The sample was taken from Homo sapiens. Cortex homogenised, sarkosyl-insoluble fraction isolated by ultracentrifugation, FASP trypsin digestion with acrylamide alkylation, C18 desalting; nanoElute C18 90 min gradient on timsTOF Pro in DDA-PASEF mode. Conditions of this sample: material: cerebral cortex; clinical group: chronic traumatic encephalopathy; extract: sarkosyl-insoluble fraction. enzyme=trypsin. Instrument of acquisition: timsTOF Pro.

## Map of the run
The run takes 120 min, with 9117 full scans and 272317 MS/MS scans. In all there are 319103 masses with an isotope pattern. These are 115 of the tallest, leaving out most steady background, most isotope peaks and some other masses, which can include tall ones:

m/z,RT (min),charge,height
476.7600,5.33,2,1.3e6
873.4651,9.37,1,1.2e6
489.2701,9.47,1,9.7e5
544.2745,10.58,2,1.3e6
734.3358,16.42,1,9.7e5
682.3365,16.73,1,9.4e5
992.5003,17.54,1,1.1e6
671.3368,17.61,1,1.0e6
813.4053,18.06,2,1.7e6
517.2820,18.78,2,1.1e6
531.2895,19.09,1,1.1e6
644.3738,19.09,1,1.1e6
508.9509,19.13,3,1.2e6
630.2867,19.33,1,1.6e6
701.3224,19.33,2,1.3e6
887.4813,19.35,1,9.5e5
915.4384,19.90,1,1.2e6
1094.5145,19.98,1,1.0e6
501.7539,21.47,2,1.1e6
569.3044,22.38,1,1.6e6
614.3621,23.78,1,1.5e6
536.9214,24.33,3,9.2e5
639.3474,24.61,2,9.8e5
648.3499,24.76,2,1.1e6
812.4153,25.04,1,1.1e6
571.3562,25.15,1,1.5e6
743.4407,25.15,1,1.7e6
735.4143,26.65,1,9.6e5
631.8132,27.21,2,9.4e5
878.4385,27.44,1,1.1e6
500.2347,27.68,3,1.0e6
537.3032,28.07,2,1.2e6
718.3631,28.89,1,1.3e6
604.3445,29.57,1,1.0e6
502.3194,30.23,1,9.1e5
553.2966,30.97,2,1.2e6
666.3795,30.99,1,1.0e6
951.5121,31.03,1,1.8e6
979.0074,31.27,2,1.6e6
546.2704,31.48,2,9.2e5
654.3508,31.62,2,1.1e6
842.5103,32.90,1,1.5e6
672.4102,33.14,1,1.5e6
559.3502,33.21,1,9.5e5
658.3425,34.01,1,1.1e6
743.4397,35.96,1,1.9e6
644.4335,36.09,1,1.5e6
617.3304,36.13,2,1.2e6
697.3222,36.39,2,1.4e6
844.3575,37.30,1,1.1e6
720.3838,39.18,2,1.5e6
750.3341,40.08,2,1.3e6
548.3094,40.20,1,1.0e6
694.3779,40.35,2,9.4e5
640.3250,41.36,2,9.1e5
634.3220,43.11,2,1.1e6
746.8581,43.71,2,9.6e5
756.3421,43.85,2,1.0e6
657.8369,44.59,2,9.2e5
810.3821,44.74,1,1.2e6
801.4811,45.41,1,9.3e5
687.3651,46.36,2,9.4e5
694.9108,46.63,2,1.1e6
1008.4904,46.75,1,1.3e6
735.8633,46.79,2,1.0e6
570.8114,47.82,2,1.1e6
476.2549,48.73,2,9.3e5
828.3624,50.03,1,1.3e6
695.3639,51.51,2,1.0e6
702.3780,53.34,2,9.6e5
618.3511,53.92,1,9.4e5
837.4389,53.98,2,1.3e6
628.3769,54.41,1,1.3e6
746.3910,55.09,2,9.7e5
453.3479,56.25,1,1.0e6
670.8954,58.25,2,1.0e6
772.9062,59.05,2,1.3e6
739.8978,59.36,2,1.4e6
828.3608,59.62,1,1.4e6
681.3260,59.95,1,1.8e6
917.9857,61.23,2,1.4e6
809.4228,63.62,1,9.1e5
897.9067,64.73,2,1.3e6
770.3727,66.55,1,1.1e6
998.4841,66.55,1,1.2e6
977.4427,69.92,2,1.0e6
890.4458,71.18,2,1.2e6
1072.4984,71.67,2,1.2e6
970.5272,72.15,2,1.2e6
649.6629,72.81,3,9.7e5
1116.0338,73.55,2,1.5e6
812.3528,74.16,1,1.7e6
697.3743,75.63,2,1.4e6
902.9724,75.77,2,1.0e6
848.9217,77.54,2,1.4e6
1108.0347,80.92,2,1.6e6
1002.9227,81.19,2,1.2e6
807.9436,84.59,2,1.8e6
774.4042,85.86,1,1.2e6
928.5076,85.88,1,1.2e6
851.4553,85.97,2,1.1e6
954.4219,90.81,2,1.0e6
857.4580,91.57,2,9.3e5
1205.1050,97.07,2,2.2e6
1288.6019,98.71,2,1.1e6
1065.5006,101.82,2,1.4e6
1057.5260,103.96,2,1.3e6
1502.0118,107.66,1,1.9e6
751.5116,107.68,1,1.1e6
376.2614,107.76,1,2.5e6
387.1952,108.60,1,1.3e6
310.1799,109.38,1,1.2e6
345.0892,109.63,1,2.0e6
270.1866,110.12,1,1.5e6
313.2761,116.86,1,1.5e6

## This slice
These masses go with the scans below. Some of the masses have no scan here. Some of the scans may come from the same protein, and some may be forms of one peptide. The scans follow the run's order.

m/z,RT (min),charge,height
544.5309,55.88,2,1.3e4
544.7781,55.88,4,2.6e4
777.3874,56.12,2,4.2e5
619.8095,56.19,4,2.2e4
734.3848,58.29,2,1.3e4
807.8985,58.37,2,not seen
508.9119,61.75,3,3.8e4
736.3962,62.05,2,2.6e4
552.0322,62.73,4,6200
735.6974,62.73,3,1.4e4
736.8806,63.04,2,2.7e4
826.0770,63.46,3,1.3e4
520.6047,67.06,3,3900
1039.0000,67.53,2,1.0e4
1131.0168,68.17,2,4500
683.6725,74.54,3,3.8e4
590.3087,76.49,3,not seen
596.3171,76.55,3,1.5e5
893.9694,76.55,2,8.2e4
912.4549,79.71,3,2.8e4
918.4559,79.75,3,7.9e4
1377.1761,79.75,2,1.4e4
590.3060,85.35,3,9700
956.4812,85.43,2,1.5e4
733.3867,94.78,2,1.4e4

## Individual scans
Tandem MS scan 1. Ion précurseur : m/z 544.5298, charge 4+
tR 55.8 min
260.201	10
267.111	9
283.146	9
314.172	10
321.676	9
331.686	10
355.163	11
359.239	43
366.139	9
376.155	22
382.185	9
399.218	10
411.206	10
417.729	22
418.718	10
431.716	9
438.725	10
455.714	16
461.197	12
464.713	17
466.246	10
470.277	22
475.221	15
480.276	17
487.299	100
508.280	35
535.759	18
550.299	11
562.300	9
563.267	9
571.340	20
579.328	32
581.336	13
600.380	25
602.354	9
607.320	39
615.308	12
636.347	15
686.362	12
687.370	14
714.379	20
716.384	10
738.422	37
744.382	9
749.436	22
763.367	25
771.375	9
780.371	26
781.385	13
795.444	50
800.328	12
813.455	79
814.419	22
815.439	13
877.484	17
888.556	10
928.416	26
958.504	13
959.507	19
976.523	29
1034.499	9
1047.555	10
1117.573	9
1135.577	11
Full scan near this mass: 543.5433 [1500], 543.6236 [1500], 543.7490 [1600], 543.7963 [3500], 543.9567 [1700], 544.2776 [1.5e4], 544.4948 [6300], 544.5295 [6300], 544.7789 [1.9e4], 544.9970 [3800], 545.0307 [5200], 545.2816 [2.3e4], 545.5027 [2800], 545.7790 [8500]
Peptide: KHEALM(+15.99)SDLSAYGS(-18.01)SIQALR
Confidence in the match: 0.20
Also possible: KHEALM(+15.99)SDLSAYGSS(-18.01)IQALR [0.20]; other [0.60]
Localization is not certain.
Assignments, assuming the first: y3+ = 359.239, y4+ = 487.299, y5+ = 600.380, y8+ = 813.455, y9+ = 976.523, y10+ = 1047.555, b4+ = 466.246, b5+ = 579.328, b8+ = 928.416, b8++ = 464.713, y4-NH3+ = 470.277, y7-H2O+ = 738.422, y8-H2O+ = 795.444, y9-H2O+ = 958.504, y11-NH3+ = 1117.573, b5-NH3+ = 562.300, b11-CH4SO+ = 1135.577, internal-EAL = 314.172

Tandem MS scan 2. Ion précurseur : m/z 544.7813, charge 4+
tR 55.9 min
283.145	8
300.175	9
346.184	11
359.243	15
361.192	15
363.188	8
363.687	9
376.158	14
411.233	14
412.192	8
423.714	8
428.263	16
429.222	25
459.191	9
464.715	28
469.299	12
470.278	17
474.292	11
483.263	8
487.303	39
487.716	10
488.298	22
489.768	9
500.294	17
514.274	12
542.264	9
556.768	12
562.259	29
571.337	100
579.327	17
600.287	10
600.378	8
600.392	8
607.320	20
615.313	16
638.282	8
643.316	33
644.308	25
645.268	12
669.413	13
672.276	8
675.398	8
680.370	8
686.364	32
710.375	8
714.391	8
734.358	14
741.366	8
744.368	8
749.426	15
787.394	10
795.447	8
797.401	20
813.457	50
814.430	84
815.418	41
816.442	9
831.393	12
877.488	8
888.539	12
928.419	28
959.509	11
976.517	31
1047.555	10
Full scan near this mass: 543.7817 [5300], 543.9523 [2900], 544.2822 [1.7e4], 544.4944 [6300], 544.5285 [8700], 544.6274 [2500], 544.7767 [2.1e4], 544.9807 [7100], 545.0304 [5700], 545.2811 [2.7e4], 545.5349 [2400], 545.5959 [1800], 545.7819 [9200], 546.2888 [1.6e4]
Peptide: no peptide assigned

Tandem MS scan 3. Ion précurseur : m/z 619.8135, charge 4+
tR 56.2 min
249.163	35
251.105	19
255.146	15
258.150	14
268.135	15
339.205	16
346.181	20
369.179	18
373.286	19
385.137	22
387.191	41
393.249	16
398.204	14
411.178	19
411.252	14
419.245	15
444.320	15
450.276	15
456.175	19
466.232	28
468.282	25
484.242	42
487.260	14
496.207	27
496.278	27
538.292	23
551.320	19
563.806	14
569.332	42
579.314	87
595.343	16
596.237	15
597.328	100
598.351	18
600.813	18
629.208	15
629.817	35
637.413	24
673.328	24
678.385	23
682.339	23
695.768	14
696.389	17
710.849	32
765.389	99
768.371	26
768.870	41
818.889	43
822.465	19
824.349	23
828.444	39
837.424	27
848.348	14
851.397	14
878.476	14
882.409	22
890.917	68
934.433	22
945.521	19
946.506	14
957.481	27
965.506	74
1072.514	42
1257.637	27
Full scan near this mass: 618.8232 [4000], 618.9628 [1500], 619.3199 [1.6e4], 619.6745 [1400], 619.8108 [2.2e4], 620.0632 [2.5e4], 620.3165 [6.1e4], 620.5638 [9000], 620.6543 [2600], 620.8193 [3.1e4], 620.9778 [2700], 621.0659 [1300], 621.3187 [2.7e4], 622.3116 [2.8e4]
Peptide: EKEPIVGSTDYGKDEDS(-18.01)AEALLK
Confidence in the match: 0.45
Also possible: EKEPIVGSTDYGKDEDSAE(-18.01)ALLK [0.30]; EKEPIVGSTDYGKDED(-18.01)SAEALLK [0.10]; other [0.15]
Localization is not certain.
Assignments, assuming the first: y3+ = 373.286, y4+ = 444.320, y8+ = 828.444, y9+ = 957.481, y10+ = 1072.514, y11++ = 600.813, y12+ = 1257.637, y13++ = 710.849, y14++ = 768.371, y15++ = 818.889, y17++ = 890.917, b2+ = 258.150, b3+ = 387.191, b4+ = 484.242, b5+ = 597.328, b6+ = 696.389, b16++ = 882.409, b3-H2O+ = 369.179, b4-H2O+ = 466.232, b5-H2O+ = 579.314, b6-H2O+ = 678.385, a5+ = 569.332, internal-EDS(-18.01)A = 385.137, internal-KEPI = 468.282, y14++ isotope = 768.870

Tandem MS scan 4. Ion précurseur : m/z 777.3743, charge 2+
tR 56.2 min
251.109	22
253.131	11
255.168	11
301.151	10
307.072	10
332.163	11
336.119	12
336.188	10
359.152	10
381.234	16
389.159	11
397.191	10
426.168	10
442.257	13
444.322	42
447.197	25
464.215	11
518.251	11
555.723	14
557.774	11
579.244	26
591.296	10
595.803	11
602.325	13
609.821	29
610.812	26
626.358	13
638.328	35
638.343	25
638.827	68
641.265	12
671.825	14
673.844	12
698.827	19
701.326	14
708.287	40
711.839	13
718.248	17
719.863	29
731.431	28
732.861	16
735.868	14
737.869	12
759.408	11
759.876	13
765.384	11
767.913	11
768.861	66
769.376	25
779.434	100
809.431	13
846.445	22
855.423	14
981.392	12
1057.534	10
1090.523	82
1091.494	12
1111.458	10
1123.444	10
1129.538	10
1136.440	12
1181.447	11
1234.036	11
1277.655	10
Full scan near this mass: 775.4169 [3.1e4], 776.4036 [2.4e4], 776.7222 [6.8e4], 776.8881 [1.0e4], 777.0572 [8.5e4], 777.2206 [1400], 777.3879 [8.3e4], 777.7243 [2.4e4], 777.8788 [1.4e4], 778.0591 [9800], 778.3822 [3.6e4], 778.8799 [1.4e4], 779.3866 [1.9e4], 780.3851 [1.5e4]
Peptide: DYGKDEDSAEALLK
Confidence in the match: 0.99
Assignments: y4+ = 444.322, y7+ = 731.431, y8+ = 846.445, y10+ = 1090.523, y11++ = 609.821, y12++ = 638.328, y13++ = 719.863, b3+ = 336.119, b4+ = 464.215, b5+ = 579.244, b6+ = 708.287, b9+ = 981.392, b10++ = 555.723, b11+ = 1181.447, p-NH3++ = 768.861, internal-GKD = 301.151

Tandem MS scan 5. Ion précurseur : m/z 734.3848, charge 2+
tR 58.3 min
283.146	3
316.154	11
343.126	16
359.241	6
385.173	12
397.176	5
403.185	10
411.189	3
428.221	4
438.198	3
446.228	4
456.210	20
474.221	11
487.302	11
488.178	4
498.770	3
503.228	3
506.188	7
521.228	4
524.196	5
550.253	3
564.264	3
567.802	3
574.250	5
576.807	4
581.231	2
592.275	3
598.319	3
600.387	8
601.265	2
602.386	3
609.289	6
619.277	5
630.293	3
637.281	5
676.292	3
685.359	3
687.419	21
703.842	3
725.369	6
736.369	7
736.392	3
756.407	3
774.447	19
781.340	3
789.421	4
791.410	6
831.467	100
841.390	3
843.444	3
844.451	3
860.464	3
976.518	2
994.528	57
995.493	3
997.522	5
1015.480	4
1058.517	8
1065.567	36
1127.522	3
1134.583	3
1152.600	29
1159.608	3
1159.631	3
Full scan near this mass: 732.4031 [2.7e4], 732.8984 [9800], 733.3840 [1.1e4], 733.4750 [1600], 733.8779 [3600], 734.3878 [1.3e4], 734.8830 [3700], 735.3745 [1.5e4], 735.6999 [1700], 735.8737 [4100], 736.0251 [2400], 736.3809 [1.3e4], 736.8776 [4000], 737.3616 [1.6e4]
Peptide: SDLSAYGSSIQALR
Confidence in the match: 0.99
Assignments: y3+ = 359.241, y4+ = 487.302, y5+ = 600.387, y6+ = 687.419, y7+ = 774.447, y8+ = 831.467, y9+ = 994.528, y10+ = 1065.567, y11+ = 1152.600, y11++ = 576.807, b3+ = 316.154, b4+ = 403.185, b5+ = 474.221, b6+ = 637.281, b8+ = 781.340, y9-H2O+ = 976.518, y11-H2O+ = 1134.583, y11-H2O++ = 567.802, b4-H2O+ = 385.173, b5-H2O+ = 456.210, b6-H2O+ = 619.277, b7-H2O+ = 676.292, a5+ = 446.228, a6+ = 609.289, p-H2O++ = 725.369

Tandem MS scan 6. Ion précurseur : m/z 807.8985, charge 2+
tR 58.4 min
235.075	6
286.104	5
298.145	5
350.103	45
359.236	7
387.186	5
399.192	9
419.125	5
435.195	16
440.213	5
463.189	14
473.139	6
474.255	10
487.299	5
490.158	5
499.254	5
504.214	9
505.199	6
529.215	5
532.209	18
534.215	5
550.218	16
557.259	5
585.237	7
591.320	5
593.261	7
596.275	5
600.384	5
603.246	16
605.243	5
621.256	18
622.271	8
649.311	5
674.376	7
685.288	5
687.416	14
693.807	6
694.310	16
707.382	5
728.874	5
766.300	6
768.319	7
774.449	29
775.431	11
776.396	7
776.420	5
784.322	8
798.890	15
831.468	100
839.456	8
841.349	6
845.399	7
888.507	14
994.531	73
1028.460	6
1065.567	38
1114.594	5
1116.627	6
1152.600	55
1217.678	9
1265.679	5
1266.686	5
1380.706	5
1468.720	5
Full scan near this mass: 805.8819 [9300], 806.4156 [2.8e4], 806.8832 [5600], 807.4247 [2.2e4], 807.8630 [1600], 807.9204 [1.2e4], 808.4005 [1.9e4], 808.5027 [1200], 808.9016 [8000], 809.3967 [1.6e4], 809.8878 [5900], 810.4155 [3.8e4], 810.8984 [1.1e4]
Compared with scan 5, this peptide measures about 147.03 Da heavier. The peaks in common include scan 5's y4+, y5+, y6+, y7+, y8+, y9+, y10+ and y11+. Shifted by that mass: that scan's b3+ to 463.189 (b4+ here), b4+ to 550.218 (b5+ here), b5+ to 621.256 (b6+ here), b6+ to 784.322 (b7+ here).
Peptide: M(+15.99)SDLSAYGSSIQALR
Confidence in the match: 0.99
Assignments: y3+ = 359.236, y4+ = 487.299, y5+ = 600.384, y6+ = 687.416, y7+ = 774.449, y8+ = 831.468, y9+ = 994.531, y10+ = 1065.567, y11+ = 1152.600, y12+ = 1265.679, y13+ = 1380.706, b2+ = 235.075, b3+ = 350.103, b4+ = 463.189, b5+ = 550.218, b6+ = 621.256, b7+ = 784.322, b8+ = 841.349, b3-CH4SO+ = 286.104, b5-H2O+ = 532.209, b6-CH4SO+ = 557.259, b6-H2O+ = 603.246, b7-H2O+ = 766.300, a6+ = 593.261, p-H2O++ = 798.890, internal-DLSA = 387.186, y12+ isotope = 1266.686

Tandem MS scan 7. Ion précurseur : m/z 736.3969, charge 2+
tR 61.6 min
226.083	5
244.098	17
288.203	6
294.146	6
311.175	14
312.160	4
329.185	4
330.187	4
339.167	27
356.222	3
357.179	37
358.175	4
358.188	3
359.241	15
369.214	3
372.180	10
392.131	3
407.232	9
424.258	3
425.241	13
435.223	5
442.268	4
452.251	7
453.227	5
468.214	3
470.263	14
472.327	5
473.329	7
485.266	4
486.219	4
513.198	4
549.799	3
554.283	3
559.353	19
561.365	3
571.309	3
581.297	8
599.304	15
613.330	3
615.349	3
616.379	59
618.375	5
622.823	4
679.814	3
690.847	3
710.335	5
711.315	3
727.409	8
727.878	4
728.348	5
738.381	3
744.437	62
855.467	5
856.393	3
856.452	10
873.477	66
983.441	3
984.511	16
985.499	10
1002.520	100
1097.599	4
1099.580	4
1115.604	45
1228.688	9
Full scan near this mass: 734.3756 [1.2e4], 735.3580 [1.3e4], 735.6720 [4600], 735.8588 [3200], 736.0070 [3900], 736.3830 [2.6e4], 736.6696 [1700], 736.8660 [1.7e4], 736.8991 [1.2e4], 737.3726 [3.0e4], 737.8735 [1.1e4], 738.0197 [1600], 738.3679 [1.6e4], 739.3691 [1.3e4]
Peptide: ENLLEEQGSIALR
Confidence in the match: 0.99
Assignments: y2+ = 288.203, y3+ = 359.241, y4+ = 472.327, y5+ = 559.353, y6+ = 616.379, y7+ = 744.437, y8+ = 873.477, y9+ = 1002.520, y10+ = 1115.604, y11+ = 1228.688, b2+ = 244.098, b3+ = 357.179, b4+ = 470.263, b5+ = 599.304, b6+ = 728.348, b7+ = 856.393, y7-NH3+ = 727.409, y8-H2O+ = 855.467, y8-NH3+ = 856.452, y9-H2O+ = 984.511, y9-NH3+ = 985.499, y10-H2O+ = 1097.599, y10-NH3++ = 549.799, b2-H2O+ = 226.083, b3-H2O+ = 339.167, b4-H2O+ = 452.251, b5-H2O+ = 581.297, b6-H2O+ = 710.335, b6-NH3+ = 711.315, b9-NH3+ = 983.441, a3+ = 329.185, a4+ = 442.268, a5+ = 571.309, p-NH3++ = 727.878

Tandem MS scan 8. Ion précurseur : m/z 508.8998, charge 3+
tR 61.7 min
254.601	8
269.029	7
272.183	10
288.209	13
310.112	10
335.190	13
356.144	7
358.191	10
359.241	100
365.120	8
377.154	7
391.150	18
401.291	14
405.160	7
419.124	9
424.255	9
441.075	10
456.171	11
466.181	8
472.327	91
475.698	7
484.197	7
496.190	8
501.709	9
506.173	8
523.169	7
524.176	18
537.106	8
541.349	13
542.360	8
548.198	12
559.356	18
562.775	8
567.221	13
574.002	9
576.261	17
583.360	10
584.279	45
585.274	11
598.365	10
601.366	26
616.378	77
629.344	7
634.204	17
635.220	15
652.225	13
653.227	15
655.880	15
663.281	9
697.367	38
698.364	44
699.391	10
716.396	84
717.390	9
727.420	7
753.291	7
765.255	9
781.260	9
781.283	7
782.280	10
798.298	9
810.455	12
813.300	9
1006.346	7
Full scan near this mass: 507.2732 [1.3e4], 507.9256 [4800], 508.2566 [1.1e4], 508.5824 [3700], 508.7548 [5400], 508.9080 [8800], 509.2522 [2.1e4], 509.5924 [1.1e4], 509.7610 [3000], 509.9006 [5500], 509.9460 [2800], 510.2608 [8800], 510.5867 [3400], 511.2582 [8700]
Against scan 7, this peptide measures about 52.90 Da heavier. Recurring here: scan 7's y2+, y3+, y4+, y5+ and y6+. Moved by the same mass: scan 7's b4+ to 523.169, b6+ to 781.260.
Peptide: ENLLEEQGSIALR and an iron(III) ion in place of three protons (+52.911 Da), position not fixed by the fragments
Confidence in the match: 0.90
Assignments: y2+ = 288.209, y3+ = 359.241, y4+ = 472.327, y5+ = 559.356, y6+ = 616.378, b4+ = 523.169, b5+ = 652.225, b6+ = 781.260, y5-H2O+ = 541.349, y6-H2O+ = 598.365, y7-NH3+ = 727.420, b5-H2O+ = 634.204

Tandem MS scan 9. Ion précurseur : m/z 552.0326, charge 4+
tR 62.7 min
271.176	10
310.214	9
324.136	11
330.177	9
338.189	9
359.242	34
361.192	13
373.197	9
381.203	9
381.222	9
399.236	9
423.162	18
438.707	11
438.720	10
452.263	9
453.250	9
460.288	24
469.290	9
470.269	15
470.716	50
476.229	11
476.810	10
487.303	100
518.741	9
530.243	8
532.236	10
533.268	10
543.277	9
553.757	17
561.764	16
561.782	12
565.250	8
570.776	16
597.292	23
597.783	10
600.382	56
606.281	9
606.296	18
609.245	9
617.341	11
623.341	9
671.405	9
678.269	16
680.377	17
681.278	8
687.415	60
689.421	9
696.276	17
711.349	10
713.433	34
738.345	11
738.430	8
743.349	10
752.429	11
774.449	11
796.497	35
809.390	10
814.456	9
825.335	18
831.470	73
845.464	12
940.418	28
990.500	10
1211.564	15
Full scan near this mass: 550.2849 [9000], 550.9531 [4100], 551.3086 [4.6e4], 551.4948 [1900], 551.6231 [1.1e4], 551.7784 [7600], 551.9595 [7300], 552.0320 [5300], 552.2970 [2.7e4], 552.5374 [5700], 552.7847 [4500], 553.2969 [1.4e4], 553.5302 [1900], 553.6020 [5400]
Peptide: (+27.99)-KHEALMSDLSAYGSSIQALR
Confidence in the match: 0.20
Also possible: KHEALMS(+27.99)DLSAYGSSIQALR [0.10]; other [0.70]
Localization is not certain.
Assignments, assuming the first: y3+ = 359.242, y4+ = 487.303, y5+ = 600.382, y6+ = 687.415, y7+ = 774.449, y8+ = 831.470, b8+ = 940.418, b8++ = 470.716, b10++ = 570.776, b11+ = 1211.564, b11++ = 606.296, y2-NH3+ = 271.176, y4-H2O+ = 469.290, y4-NH3+ = 470.269, y8-NH3+ = 814.456, b4-H2O+ = 476.229, b9-NH3++ = 518.741, b10-H2O++ = 561.764, b11-H2O++ = 597.292, b11-NH3++ = 597.783

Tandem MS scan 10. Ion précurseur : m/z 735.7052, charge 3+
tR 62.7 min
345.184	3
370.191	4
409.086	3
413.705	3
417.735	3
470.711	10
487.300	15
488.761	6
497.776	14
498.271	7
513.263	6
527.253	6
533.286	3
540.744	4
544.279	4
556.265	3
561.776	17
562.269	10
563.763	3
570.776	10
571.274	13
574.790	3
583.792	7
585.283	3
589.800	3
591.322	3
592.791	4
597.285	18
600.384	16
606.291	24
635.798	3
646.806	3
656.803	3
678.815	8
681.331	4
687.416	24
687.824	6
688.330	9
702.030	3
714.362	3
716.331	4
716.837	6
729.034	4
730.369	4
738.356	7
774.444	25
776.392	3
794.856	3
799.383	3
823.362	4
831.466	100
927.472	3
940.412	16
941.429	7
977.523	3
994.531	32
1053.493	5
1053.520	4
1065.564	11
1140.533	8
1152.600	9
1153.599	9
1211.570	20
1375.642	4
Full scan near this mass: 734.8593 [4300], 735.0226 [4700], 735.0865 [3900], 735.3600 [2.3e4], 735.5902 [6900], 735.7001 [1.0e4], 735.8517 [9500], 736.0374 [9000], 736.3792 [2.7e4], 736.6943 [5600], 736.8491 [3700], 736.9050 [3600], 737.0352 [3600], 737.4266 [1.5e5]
Compared with scan 5, this peptide measures about 737.34 Da heavier. Shared peaks include scan 5's y4+, y5+, y6+, y7+, y8+, y9+, y10+ and y11+. Shifted by that mass: that scan's b3+ to 1053.493 (b9+ here), b4+ to 1140.533 (b10+ here), b5+ to 1211.570 (b11+ here).
Peptide: (+27.99)-KHEALMSDLSAYGSSIQALR
Confidence in the match: 0.50
Also possible: K(+27.99)HEALMSDLSAYGSSIQALR [0.10]; other [0.40]
Localization is not certain.
Assignments, assuming the first: y4+ = 487.300, y5+ = 600.384, y6+ = 687.416, y7+ = 774.444, y8+ = 831.466, y9+ = 994.531, y9++ = 497.776, y10+ = 1065.564, y10++ = 533.286, y11+ = 1152.600, b6+ = 738.356, b8+ = 940.412, b8++ = 470.711, b9+ = 1053.493, b9++ = 527.253, b10+ = 1140.533, b10++ = 570.776, b11+ = 1211.570, b11++ = 606.291, b12++ = 687.824, b13++ = 716.331, y9-H2O++ = 488.761, b11-H2O++ = 597.285, b12-H2O++ = 678.815, b15-NH3++ = 794.856, b10++ isotope = 571.274, b12++ isotope = 688.330, b13++ isotope = 716.837, y11+ isotope = 1153.599

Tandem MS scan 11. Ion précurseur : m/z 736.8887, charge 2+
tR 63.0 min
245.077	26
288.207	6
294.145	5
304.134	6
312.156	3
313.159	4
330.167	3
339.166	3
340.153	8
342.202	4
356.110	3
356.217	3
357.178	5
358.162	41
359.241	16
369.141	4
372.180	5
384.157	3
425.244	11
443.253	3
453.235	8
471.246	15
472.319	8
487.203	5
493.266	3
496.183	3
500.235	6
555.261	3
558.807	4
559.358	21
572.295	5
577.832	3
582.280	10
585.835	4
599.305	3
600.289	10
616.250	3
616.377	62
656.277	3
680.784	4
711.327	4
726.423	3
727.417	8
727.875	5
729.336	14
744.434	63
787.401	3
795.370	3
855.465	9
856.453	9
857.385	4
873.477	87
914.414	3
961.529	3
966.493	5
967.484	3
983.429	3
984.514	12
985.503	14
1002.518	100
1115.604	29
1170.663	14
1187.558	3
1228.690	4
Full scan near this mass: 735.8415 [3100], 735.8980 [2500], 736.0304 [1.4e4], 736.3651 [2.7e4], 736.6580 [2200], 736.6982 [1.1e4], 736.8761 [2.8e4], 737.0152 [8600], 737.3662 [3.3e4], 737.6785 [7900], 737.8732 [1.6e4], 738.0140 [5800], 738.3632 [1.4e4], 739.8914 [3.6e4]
Relative to scan 7, the neutral mass is about 0.98 Da heavier. Shared peaks include scan 7's y4+, y5+, y6+, y7+, y8+, y9+, y10+ and y11+. Shifted by that mass: that scan's b2+ to 245.077, b3+ to 358.162, b4+ to 471.246, b5+ to 600.289, b6+ to 729.336.
Peptide: EN(+0.98)LLEEQGSIALR
Confidence in the match: 0.98
Assignments: y2+ = 288.207, y3+ = 359.241, y4+ = 472.319, y5+ = 559.358, y6+ = 616.377, y7+ = 744.434, y8+ = 873.477, y9+ = 1002.518, y10+ = 1115.604, y11+ = 1228.690, b2+ = 245.077, b3+ = 358.162, b4+ = 471.246, b5+ = 600.289, b6+ = 729.336, b7+ = 857.385, b8+ = 914.414, y7-H2O+ = 726.423, y7-NH3+ = 727.417, y8-H2O+ = 855.465, y8-NH3+ = 856.453, y9-H2O+ = 984.514, y9-NH3+ = 985.503, b3-H2O+ = 340.153, b4-H2O+ = 453.235, b5-H2O+ = 582.280, b6-H2O+ = 711.327, b9-H2O+ = 983.429, a3+ = 330.167, a4+ = 443.253, a5+ = 572.295, p-H2O++ = 727.875, internal-N(+0.98)LL = 342.202, internal-LLE = 356.217, internal-LEE = 372.180, internal-LEEQ = 500.235

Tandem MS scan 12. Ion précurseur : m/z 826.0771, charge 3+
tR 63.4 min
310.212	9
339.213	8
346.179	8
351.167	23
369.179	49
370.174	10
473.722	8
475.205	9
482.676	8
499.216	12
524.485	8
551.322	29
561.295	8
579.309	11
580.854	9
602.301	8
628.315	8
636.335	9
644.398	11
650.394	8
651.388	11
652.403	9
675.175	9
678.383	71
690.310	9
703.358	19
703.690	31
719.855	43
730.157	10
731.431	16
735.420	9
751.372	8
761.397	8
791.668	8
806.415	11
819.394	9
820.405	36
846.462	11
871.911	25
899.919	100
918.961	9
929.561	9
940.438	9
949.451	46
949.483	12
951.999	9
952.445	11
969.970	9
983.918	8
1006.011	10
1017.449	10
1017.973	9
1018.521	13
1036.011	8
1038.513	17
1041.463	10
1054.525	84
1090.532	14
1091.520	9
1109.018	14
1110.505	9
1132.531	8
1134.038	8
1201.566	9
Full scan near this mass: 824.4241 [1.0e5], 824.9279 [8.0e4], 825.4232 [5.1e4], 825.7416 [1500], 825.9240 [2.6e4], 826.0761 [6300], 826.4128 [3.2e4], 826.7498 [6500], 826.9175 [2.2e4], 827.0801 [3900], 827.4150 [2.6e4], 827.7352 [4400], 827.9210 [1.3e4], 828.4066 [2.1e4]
Peptide: EKE(-18.01)PIVGSTDYGKDEDSAEALLK
Confidence in the match: 0.45
Also possible: E(-18.01)KEPIVGSTDYGKDEDSAEALLK [0.45]
Localization is not certain.
Assignments, assuming the first: y6+ = 644.398, y7+ = 731.431, y8+ = 846.462, y10+ = 1090.532, y13++ = 719.855, y17++ = 899.919, y18++ = 949.451, y19++ = 1006.011, y20++ = 1054.525, y20+++ = 703.358, b3+ = 369.179, b5+ = 579.309, b6+ = 678.383, b10+ = 1038.513, b11+ = 1201.566, b14++ = 751.372, b18++ = 952.445, b21++ = 1109.018, y15-NH3++ = 819.394, y18-H2O++ = 940.438, b3-H2O+ = 351.167, b5-H2O+ = 561.295, a5+ = 551.322, p-NH3+++ = 820.405, internal-PIV = 310.212, y20+++ isotope = 703.690

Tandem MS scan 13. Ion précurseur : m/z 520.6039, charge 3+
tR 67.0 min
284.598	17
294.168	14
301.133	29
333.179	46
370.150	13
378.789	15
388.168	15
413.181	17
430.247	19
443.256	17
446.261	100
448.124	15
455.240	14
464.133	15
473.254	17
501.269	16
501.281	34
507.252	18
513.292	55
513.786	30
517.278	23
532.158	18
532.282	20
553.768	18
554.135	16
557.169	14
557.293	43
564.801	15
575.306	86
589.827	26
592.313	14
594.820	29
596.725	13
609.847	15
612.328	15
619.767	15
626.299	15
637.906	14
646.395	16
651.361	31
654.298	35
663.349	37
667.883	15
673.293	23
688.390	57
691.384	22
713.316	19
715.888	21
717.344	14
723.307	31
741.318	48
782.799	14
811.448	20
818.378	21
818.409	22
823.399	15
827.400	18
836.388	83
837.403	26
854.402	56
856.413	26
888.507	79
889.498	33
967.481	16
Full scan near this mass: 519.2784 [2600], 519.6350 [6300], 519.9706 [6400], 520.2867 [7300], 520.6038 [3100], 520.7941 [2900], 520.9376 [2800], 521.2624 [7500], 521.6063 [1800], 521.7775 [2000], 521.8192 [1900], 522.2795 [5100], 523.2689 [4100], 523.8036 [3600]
Peptide: EELYHSLLELGEK
Confidence in the match: 0.99
Assignments: y3+ = 333.179, y4+ = 446.261, y5+ = 575.306, y6+ = 688.390, y8+ = 888.507, y9++ = 513.292, y10++ = 594.820, y11++ = 651.361, y12++ = 715.888, y5-H2O+ = 557.293, b6-H2O+ = 741.318, b7-H2O+ = 854.402, internal-YH = 301.133

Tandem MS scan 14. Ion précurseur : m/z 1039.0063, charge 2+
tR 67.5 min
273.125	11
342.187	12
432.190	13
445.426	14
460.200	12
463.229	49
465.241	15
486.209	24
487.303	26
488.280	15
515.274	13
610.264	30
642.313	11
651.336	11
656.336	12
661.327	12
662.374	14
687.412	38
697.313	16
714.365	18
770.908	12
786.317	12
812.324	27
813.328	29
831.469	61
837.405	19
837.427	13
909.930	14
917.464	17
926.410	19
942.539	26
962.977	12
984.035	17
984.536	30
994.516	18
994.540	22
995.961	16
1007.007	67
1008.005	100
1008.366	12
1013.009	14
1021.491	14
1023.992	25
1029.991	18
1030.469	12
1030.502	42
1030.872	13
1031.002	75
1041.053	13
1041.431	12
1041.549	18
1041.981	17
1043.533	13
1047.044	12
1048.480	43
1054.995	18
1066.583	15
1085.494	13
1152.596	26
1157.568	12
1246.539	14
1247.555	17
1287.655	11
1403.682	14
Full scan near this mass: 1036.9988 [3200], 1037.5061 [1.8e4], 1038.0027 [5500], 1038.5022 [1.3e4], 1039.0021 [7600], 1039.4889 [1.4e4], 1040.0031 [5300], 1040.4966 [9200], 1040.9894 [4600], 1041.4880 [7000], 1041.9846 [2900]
Peptide: no reliable match

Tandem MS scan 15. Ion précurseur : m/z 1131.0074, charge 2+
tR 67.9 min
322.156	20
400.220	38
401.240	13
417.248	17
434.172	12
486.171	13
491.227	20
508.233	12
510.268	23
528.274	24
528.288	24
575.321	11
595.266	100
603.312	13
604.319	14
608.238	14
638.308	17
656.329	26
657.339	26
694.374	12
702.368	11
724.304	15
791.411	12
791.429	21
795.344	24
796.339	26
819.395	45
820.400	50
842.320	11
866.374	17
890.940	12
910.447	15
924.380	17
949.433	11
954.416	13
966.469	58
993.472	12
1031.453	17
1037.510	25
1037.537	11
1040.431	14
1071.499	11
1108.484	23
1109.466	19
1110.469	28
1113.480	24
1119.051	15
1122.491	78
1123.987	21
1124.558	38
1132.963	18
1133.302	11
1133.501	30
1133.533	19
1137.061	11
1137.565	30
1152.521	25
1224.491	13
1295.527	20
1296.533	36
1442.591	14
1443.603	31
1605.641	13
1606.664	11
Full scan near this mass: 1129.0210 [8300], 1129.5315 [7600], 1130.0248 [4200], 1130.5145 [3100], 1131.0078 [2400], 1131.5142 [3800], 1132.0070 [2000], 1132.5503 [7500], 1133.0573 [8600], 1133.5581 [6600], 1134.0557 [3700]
Peptide: SLQAQQYFADANEAESWM(+15.99)R
Confidence in the match: 0.95
Assignments: y2+ = 322.156, y3+ = 508.233, y4+ = 595.266, y5+ = 724.304, y6+ = 795.344, y7+ = 924.380, y9+ = 1109.466, y10+ = 1224.491, y11+ = 1295.527, y12+ = 1442.591, y13+ = 1605.641, b4+ = 400.220, b5+ = 528.274, b6+ = 656.329, b7+ = 819.395, b8+ = 966.469, b9+ = 1037.510, b10+ = 1152.521, b5-H2O+ = 510.268, b8-NH3+ = 949.433, p-NH3++ = 1122.491, internal-AQQY = 491.227

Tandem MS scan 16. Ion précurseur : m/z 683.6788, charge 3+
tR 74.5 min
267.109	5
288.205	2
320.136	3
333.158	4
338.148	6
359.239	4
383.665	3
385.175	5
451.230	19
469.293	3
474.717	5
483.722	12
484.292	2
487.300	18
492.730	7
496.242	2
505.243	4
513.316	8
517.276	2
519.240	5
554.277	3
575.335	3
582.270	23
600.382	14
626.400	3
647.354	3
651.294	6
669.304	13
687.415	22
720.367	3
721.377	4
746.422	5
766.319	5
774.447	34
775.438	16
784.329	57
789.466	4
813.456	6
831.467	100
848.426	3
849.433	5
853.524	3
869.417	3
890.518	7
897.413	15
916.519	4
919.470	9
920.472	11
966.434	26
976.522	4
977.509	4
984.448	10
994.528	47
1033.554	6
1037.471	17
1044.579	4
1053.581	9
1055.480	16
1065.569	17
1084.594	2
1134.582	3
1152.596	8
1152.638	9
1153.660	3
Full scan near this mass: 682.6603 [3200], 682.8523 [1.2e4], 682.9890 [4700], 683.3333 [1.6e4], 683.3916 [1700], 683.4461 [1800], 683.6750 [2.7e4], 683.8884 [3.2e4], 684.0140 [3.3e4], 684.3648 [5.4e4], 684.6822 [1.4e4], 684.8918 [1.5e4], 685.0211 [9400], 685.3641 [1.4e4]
Relative to scan 5, the neutral mass is about 581.26 Da heavier. Shared peaks include scan 5's y4+, y5+, y6+, y7+, y8+, y9+, y10+ and y11+. Moved by the same mass: that scan's b3+ to 897.413 (b8+ here), b4+ to 984.448 (b9+ here), b5+ to 1055.480 (b10+ here).
Peptide: HEALMSDLSAYGSSIQALR
Confidence in the match: 0.99
Assignments: y2+ = 288.205, y3+ = 359.239, y4+ = 487.300, y5+ = 600.382, y6+ = 687.415, y7+ = 774.447, y8+ = 831.467, y9+ = 994.528, y10+ = 1065.569, y11+ = 1152.596, b2+ = 267.109, b3+ = 338.148, b4+ = 451.230, b5+ = 582.270, b6+ = 669.304, b7+ = 784.329, b8+ = 897.413, b9+ = 984.448, b9++ = 492.730, b10+ = 1055.480, y8-H2O+ = 813.456, y9-H2O+ = 976.522, y9-NH3+ = 977.509, y11-H2O+ = 1134.582, b3-H2O+ = 320.136, b6-H2O+ = 651.294, b7-H2O+ = 766.319, b7-H2O++ = 383.665, b9-H2O+ = 966.434, b9-H2O++ = 483.722, b10-H2O+ = 1037.471, b10-H2O++ = 519.240, a5+ = 554.277, a8+ = 869.417
Likely interfering peptide: TSVNVVGDSFGAGIVYHLSK (3+), giving y5+ = 647.354, y6+ = 746.422, y8+ = 916.519, y10+ = 1044.579

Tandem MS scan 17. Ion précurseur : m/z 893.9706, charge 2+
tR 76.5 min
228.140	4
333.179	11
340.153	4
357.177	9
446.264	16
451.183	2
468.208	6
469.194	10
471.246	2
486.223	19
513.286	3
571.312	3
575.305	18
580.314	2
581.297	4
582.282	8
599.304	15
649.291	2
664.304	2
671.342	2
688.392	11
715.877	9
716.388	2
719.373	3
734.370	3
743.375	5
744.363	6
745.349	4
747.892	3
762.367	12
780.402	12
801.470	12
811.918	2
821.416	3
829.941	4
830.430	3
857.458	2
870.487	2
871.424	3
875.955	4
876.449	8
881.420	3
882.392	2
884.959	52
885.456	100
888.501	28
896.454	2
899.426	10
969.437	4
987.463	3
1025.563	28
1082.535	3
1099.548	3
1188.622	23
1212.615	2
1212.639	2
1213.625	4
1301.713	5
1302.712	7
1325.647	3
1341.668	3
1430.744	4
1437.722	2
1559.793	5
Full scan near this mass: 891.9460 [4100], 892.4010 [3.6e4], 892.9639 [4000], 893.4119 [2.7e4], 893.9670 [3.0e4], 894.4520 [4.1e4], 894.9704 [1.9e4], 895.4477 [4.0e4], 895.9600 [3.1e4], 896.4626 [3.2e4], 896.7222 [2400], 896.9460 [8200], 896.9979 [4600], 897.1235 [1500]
Relative to scan 13, this peptide measures about 227.14 Da heavier. Shared peaks include scan 13's y3+, y4+, y5+, y6+, y8+, y9++ and y12++.
Peptide: QVEELYHSLLELGEK
Confidence in the match: 0.99
Assignments: y3+ = 333.179, y4+ = 446.264, y5+ = 575.305, y6+ = 688.392, y7+ = 801.470, y8+ = 888.501, y9+ = 1025.563, y9++ = 513.286, y10+ = 1188.622, y11+ = 1301.713, y12+ = 1430.744, y12++ = 715.877, y13+ = 1559.793, y13++ = 780.402, y14++ = 829.941, b3+ = 357.177, b4+ = 486.223, b5+ = 599.304, b6+ = 762.367, b7+ = 899.426, b9+ = 1099.548, b10+ = 1212.615, b11+ = 1341.668, b11++ = 671.342, y8-H2O+ = 870.487, y14-NH3++ = 821.416, b3-NH3+ = 340.153, b4-H2O+ = 468.208, b4-NH3+ = 469.194, b5-H2O+ = 581.297, b5-NH3+ = 582.282, b6-H2O+ = 744.363, b6-NH3+ = 745.349, b7-H2O+ = 881.420, b7-NH3+ = 882.392, b8-NH3+ = 969.437, b9-NH3+ = 1082.535, b12-NH3+ = 1437.722, b12-NH3++ = 719.373, b13-NH3++ = 747.892, b14-H2O++ = 811.918, a5+ = 571.312, a6+ = 734.370, p-H2O++ = 884.959, p-NH3++ = 885.456, internal-VEEL = 471.246, y11+ isotope = 1302.712

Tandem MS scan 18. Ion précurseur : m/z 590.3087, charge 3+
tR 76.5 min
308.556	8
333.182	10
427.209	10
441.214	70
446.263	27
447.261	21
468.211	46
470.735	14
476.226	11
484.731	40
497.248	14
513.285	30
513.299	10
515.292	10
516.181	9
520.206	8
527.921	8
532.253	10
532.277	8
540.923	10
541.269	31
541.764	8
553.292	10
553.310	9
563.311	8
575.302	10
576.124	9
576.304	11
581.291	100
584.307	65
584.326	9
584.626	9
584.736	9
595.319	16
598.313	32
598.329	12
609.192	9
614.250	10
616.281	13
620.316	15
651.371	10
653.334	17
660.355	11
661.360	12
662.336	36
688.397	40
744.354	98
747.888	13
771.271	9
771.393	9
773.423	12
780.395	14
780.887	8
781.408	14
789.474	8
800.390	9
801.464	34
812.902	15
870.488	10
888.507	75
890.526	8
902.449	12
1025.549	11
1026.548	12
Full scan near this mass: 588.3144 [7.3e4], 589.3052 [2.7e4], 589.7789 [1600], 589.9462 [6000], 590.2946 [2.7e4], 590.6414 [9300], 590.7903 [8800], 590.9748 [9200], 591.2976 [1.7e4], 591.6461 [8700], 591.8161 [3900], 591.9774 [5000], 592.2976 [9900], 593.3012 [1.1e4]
Peptide: QVEE(-18.01)LYHSLLELGEK
Confidence in the match: 0.45
Also possible: QVE(-18.01)ELYHSLLELGEK [0.45]; other [0.10]
Localization is not certain.
Assignments, assuming the first: y3+ = 333.182, y4+ = 446.263, y5+ = 575.302, y6+ = 688.397, y7+ = 801.464, y8+ = 888.507, y9+ = 1025.549, y9++ = 513.285, y11++ = 651.371, y13++ = 771.393, b4+ = 468.211, b5+ = 581.291, b6+ = 744.354, b7++ = 441.214, b8++ = 484.731, b9++ = 541.269, b11++ = 662.336, y8-H2O+ = 870.488, b9-H2O++ = 532.253, b11-H2O++ = 653.334, p-H2O+++ = 584.307, p-NH3+++ = 584.626, y9+ isotope = 1026.548

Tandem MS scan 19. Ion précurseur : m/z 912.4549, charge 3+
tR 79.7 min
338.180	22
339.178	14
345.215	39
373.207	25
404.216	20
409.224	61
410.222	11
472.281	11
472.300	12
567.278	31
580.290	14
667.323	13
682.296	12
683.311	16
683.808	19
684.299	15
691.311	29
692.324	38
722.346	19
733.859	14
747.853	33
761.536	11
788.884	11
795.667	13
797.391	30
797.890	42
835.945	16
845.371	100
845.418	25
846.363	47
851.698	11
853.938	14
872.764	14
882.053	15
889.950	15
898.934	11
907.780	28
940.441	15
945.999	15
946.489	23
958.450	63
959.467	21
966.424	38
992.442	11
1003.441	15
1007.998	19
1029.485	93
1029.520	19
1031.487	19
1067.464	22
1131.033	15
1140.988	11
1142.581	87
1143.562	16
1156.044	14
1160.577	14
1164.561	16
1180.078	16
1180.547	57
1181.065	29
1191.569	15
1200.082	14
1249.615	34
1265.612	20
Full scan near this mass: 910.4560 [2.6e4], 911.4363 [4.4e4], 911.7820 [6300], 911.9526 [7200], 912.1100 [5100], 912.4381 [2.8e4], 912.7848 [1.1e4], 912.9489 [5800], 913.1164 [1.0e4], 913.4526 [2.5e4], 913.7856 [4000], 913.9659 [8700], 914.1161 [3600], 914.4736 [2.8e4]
Peptide: QQVAPTDDET(-18.01)GKELVLALYDYQEK
Confidence in the match: 0.20
Also possible: QQVAPTDDETGKE(-18.01)LVLALYDYQEK [0.15]; QQVAPT(-18.01)DDETGKELVLALYDYQEK [0.10]; QQVAPTDD(-18.01)ETGKELVLALYDYQEK [0.10]; other [0.45]
Localization is not certain.
Assignments, assuming the first: y3+ = 404.216, y4+ = 567.278, y5+ = 682.296, y6+ = 845.371, y7+ = 958.450, y8+ = 1029.485, y9+ = 1142.581, b10+ = 1067.464, b13++ = 691.311, b14++ = 747.853, b15++ = 797.391, b16++ = 853.938, b18++ = 945.999, y7-H2O+ = 940.441, b3-H2O+ = 338.180, b4-H2O+ = 409.224, b7-H2O+ = 722.346, b9-H2O+ = 966.424, b15-NH3++ = 788.884, b16-NH3++ = 845.418, b15++ isotope = 797.890

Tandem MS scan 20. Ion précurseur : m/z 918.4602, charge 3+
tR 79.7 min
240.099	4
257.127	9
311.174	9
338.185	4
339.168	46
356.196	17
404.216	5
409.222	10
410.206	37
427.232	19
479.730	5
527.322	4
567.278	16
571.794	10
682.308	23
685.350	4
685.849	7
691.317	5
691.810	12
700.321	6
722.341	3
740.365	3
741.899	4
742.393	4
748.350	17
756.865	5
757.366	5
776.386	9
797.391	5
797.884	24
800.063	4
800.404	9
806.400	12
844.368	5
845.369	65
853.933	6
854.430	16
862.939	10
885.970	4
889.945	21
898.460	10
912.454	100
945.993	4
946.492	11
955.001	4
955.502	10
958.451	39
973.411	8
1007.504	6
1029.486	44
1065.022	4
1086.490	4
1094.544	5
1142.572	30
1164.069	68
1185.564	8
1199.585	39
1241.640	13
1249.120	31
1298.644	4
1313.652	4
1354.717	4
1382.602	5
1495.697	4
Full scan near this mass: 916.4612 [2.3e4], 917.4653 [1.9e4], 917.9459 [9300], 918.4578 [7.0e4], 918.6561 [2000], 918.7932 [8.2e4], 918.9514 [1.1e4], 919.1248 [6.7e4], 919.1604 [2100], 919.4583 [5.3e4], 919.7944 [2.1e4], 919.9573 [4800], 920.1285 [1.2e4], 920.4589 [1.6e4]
Peptide: QQVAPTDDETGKELVLALYDYQEK
Confidence in the match: 0.99
Assignments: y3+ = 404.216, y4+ = 567.278, y5+ = 682.308, y6+ = 845.369, y7+ = 958.451, y7++ = 479.730, y8+ = 1029.486, y9+ = 1142.572, y9++ = 571.794, y10+ = 1241.640, y11+ = 1354.717, y12++ = 742.393, y17++ = 1007.504, y18++ = 1065.022, y20++ = 1164.069, y21++ = 1199.585, y21+++ = 800.063, y22++ = 1249.120, b2+ = 257.127, b3+ = 356.196, b4+ = 427.232, b7+ = 740.365, b13++ = 700.321, b14++ = 756.865, b15++ = 806.400, b16++ = 862.939, b17++ = 898.460, b18++ = 955.001, b2-NH3+ = 240.099, b3-H2O+ = 338.185, b3-NH3+ = 339.168, b4-H2O+ = 409.222, b4-NH3+ = 410.206, b7-H2O+ = 722.341, b13-NH3+ = 1382.602, b13-H2O++ = 691.317, b13-NH3++ = 691.810, b14-NH3+ = 1495.697, b14-NH3++ = 748.350, b15-H2O++ = 797.391, b15-NH3++ = 797.884, b16-H2O++ = 853.933, b16-NH3++ = 854.430, b17-NH3++ = 889.945, b18-H2O++ = 945.993, b18-NH3++ = 946.492, p-H2O+++ = 912.454, b14++ isotope = 757.366, y21+++ isotope = 800.404, b18++ isotope = 955.502

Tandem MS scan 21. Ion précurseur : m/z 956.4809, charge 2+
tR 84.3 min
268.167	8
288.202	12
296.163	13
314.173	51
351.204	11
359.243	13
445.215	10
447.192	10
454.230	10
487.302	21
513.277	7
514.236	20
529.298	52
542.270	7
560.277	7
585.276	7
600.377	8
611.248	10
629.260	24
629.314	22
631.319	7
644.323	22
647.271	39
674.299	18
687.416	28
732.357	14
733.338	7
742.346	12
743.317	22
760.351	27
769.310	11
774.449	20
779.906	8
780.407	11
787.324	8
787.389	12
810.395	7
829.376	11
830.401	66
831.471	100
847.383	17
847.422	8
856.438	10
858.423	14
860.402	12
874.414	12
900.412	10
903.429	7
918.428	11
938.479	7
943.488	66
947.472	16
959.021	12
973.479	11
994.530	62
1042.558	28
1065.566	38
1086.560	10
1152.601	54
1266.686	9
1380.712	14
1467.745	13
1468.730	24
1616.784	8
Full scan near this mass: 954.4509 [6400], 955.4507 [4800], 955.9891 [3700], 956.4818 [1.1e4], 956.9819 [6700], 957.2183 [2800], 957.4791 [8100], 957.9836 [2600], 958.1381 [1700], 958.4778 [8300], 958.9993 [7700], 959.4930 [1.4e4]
Relative to scan 16, this peptide measures about 137.07 Da lighter. Recurring here: scan 16's y4+, y5+, y6+, y7+, y8+, y9+, y10+ and y11+. Shifted by that mass: that scan's b5+ to 445.215 (b4+ here), b7+ to 647.271 (b6+ here), b8+ to 760.351 (b7+ here), b9+ to 847.383 (b8+ here), b10+ to 918.428 (b9+ here).
Peptide: EALMSDLSAYGSSIQALR
Confidence in the match: 0.99
Assignments: y2+ = 288.202, y3+ = 359.243, y4+ = 487.302, y5+ = 600.377, y6+ = 687.416, y7+ = 774.449, y8+ = 831.471, y9+ = 994.530, y10+ = 1065.566, y11+ = 1152.601, y13+ = 1380.712, y14+ = 1467.745, y16++ = 856.438, b3+ = 314.173, b4+ = 445.215, b6+ = 647.271, b7+ = 760.351, b8+ = 847.383, b9+ = 918.428, y16-H2O++ = 847.422, b3-H2O+ = 296.163, b5-H2O+ = 514.236, b6-H2O+ = 629.260, b7-H2O+ = 742.346, b8-H2O+ = 829.376, b9-H2O+ = 900.412, a7+ = 732.357, p-H2O++ = 947.472, internal-LMSD = 447.192

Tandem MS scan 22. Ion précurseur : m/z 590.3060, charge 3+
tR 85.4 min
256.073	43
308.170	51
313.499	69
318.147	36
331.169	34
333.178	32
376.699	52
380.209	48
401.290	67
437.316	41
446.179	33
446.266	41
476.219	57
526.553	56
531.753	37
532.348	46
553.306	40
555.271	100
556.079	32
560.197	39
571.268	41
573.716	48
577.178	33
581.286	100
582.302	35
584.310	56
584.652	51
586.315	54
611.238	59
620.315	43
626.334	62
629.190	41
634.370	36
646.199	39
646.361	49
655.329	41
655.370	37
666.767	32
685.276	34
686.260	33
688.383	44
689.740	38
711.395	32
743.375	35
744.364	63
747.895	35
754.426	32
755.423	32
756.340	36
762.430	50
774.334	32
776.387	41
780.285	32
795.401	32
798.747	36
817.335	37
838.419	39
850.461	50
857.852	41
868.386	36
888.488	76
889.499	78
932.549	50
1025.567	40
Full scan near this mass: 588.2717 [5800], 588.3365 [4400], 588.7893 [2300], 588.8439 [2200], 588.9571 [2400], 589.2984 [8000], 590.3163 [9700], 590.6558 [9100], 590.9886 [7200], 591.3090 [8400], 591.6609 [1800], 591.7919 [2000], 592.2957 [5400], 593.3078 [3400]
Peptide: not identified

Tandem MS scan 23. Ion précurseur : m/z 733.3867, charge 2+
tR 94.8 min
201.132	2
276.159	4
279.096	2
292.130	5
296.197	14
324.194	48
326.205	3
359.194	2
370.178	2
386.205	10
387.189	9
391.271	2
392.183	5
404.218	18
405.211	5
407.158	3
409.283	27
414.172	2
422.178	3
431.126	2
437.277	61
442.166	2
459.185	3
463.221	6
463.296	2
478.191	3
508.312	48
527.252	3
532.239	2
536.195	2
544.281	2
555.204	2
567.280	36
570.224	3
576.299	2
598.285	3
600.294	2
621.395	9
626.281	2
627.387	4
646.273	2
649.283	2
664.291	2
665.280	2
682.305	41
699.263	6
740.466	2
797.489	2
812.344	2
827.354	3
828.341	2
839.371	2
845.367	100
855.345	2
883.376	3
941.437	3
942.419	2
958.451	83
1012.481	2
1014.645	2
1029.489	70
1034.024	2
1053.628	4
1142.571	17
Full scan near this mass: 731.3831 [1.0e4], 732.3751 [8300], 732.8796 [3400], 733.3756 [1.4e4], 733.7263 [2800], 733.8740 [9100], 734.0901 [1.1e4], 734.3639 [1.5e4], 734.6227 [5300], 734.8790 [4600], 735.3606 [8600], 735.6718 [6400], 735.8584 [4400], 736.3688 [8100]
Compared with scan 20, the neutral mass is about 1287.60 Da lighter. The peaks in common include that scan's y3+, y4+, y5+, y6+, y7+, y8+ and y9+.
Peptide: (-18.01)-ELVLALYDYQEK
Confidence in the match: 0.75
Also possible: other [0.25]
Assignments: y2+ = 276.159, y3+ = 404.218, y4+ = 567.280, y5+ = 682.305, y6+ = 845.367, y7+ = 958.451, y8+ = 1029.489, y9+ = 1142.571, b3+ = 324.194, b4+ = 437.277, b5+ = 508.312, b6+ = 621.395, y3-H2O+ = 386.205, y3-NH3+ = 387.189, y5-H2O+ = 664.291, y5-NH3+ = 665.280, y6-H2O+ = 827.354, y6-NH3+ = 828.341, y7-NH3+ = 941.437, y8-NH3+ = 1012.481, a3+ = 296.197, a4+ = 409.283, internal-YD = 279.096, internal-YQ = 292.130, internal-LYD = 392.183, internal-DYQ = 407.158, internal-ALYD = 463.221, internal-DYQE = 536.195, internal-YDYQ = 570.224

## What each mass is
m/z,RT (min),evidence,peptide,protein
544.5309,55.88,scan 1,KHEALM(+15.99)SDLSAYGS(-18.01)SIQALR (only a guess),"SPTAN1, if the peptide is right"
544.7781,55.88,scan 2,unlabelled,-
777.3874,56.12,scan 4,DYGKDEDSAEALLK,SPTAN1
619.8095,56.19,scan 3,EKEPIVGSTDYGKDEDS(-18.01)AEALLK (site uncertain),SPTAN1
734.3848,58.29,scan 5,SDLSAYGSSIQALR,SPTAN1
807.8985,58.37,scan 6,M(+15.99)SDLSAYGSSIQALR,SPTAN1
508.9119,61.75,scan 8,"ENLLEEQGSIALR and an iron(III) ion in place of three protons (+52.911 Da), position not fixed by the fragments",SPTAN1
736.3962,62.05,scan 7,ENLLEEQGSIALR,SPTAN1
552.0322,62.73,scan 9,(+27.99)-KHEALMSDLSAYGSSIQALR (only a guess),"SPTAN1, if the peptide is right"
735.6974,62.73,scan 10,(+27.99)-KHEALMSDLSAYGSSIQALR (uncertain),"SPTAN1, if the peptide is right"
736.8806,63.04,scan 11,EN(+0.98)LLEEQGSIALR,SPTAN1
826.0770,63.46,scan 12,EKE(-18.01)PIVGSTDYGKDEDSAEALLK (site uncertain),SPTAN1
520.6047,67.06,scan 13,EELYHSLLELGEK,SPTAN1
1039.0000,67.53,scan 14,unlabelled,-
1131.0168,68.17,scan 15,SLQAQQYFADANEAESWM(+15.99)R,SPTAN1
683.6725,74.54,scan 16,HEALMSDLSAYGSSIQALR,SPTAN1
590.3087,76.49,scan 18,QVEE(-18.01)LYHSLLELGEK (site uncertain),SPTAN1
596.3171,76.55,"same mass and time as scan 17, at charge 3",QVEELYHSLLELGEK,SPTAN1
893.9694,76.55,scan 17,QVEELYHSLLELGEK,SPTAN1
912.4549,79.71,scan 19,QQVAPTDDET(-18.01)GKELVLALYDYQEK (only a guess),"SPTAN1, if the peptide is right"
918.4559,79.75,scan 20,QQVAPTDDETGKELVLALYDYQEK,SPTAN1
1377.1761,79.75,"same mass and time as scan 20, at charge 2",QQVAPTDDETGKELVLALYDYQEK,SPTAN1
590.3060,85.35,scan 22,unlabelled,-
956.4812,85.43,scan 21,EALMSDLSAYGSSIQALR,SPTAN1
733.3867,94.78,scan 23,(-18.01)-ELVLALYDYQEK (uncertain),"SPTAN1, if the peptide is right"

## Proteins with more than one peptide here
- Scans 3, 4, 5, 6, 7, 8, 11, 12, 13, 15, 16, 17, 18, 20 and 21: 11 peptides of Spectrin alpha chain, non-erythrocytic 1 (SPTAN1, Q13813). These scans cover residues 889-930, 932-950, 958-981, 1033-1045 and 1068-1082 of its 2472 residues. Scans 1, 9, 10, 19 and 23 may belong here too.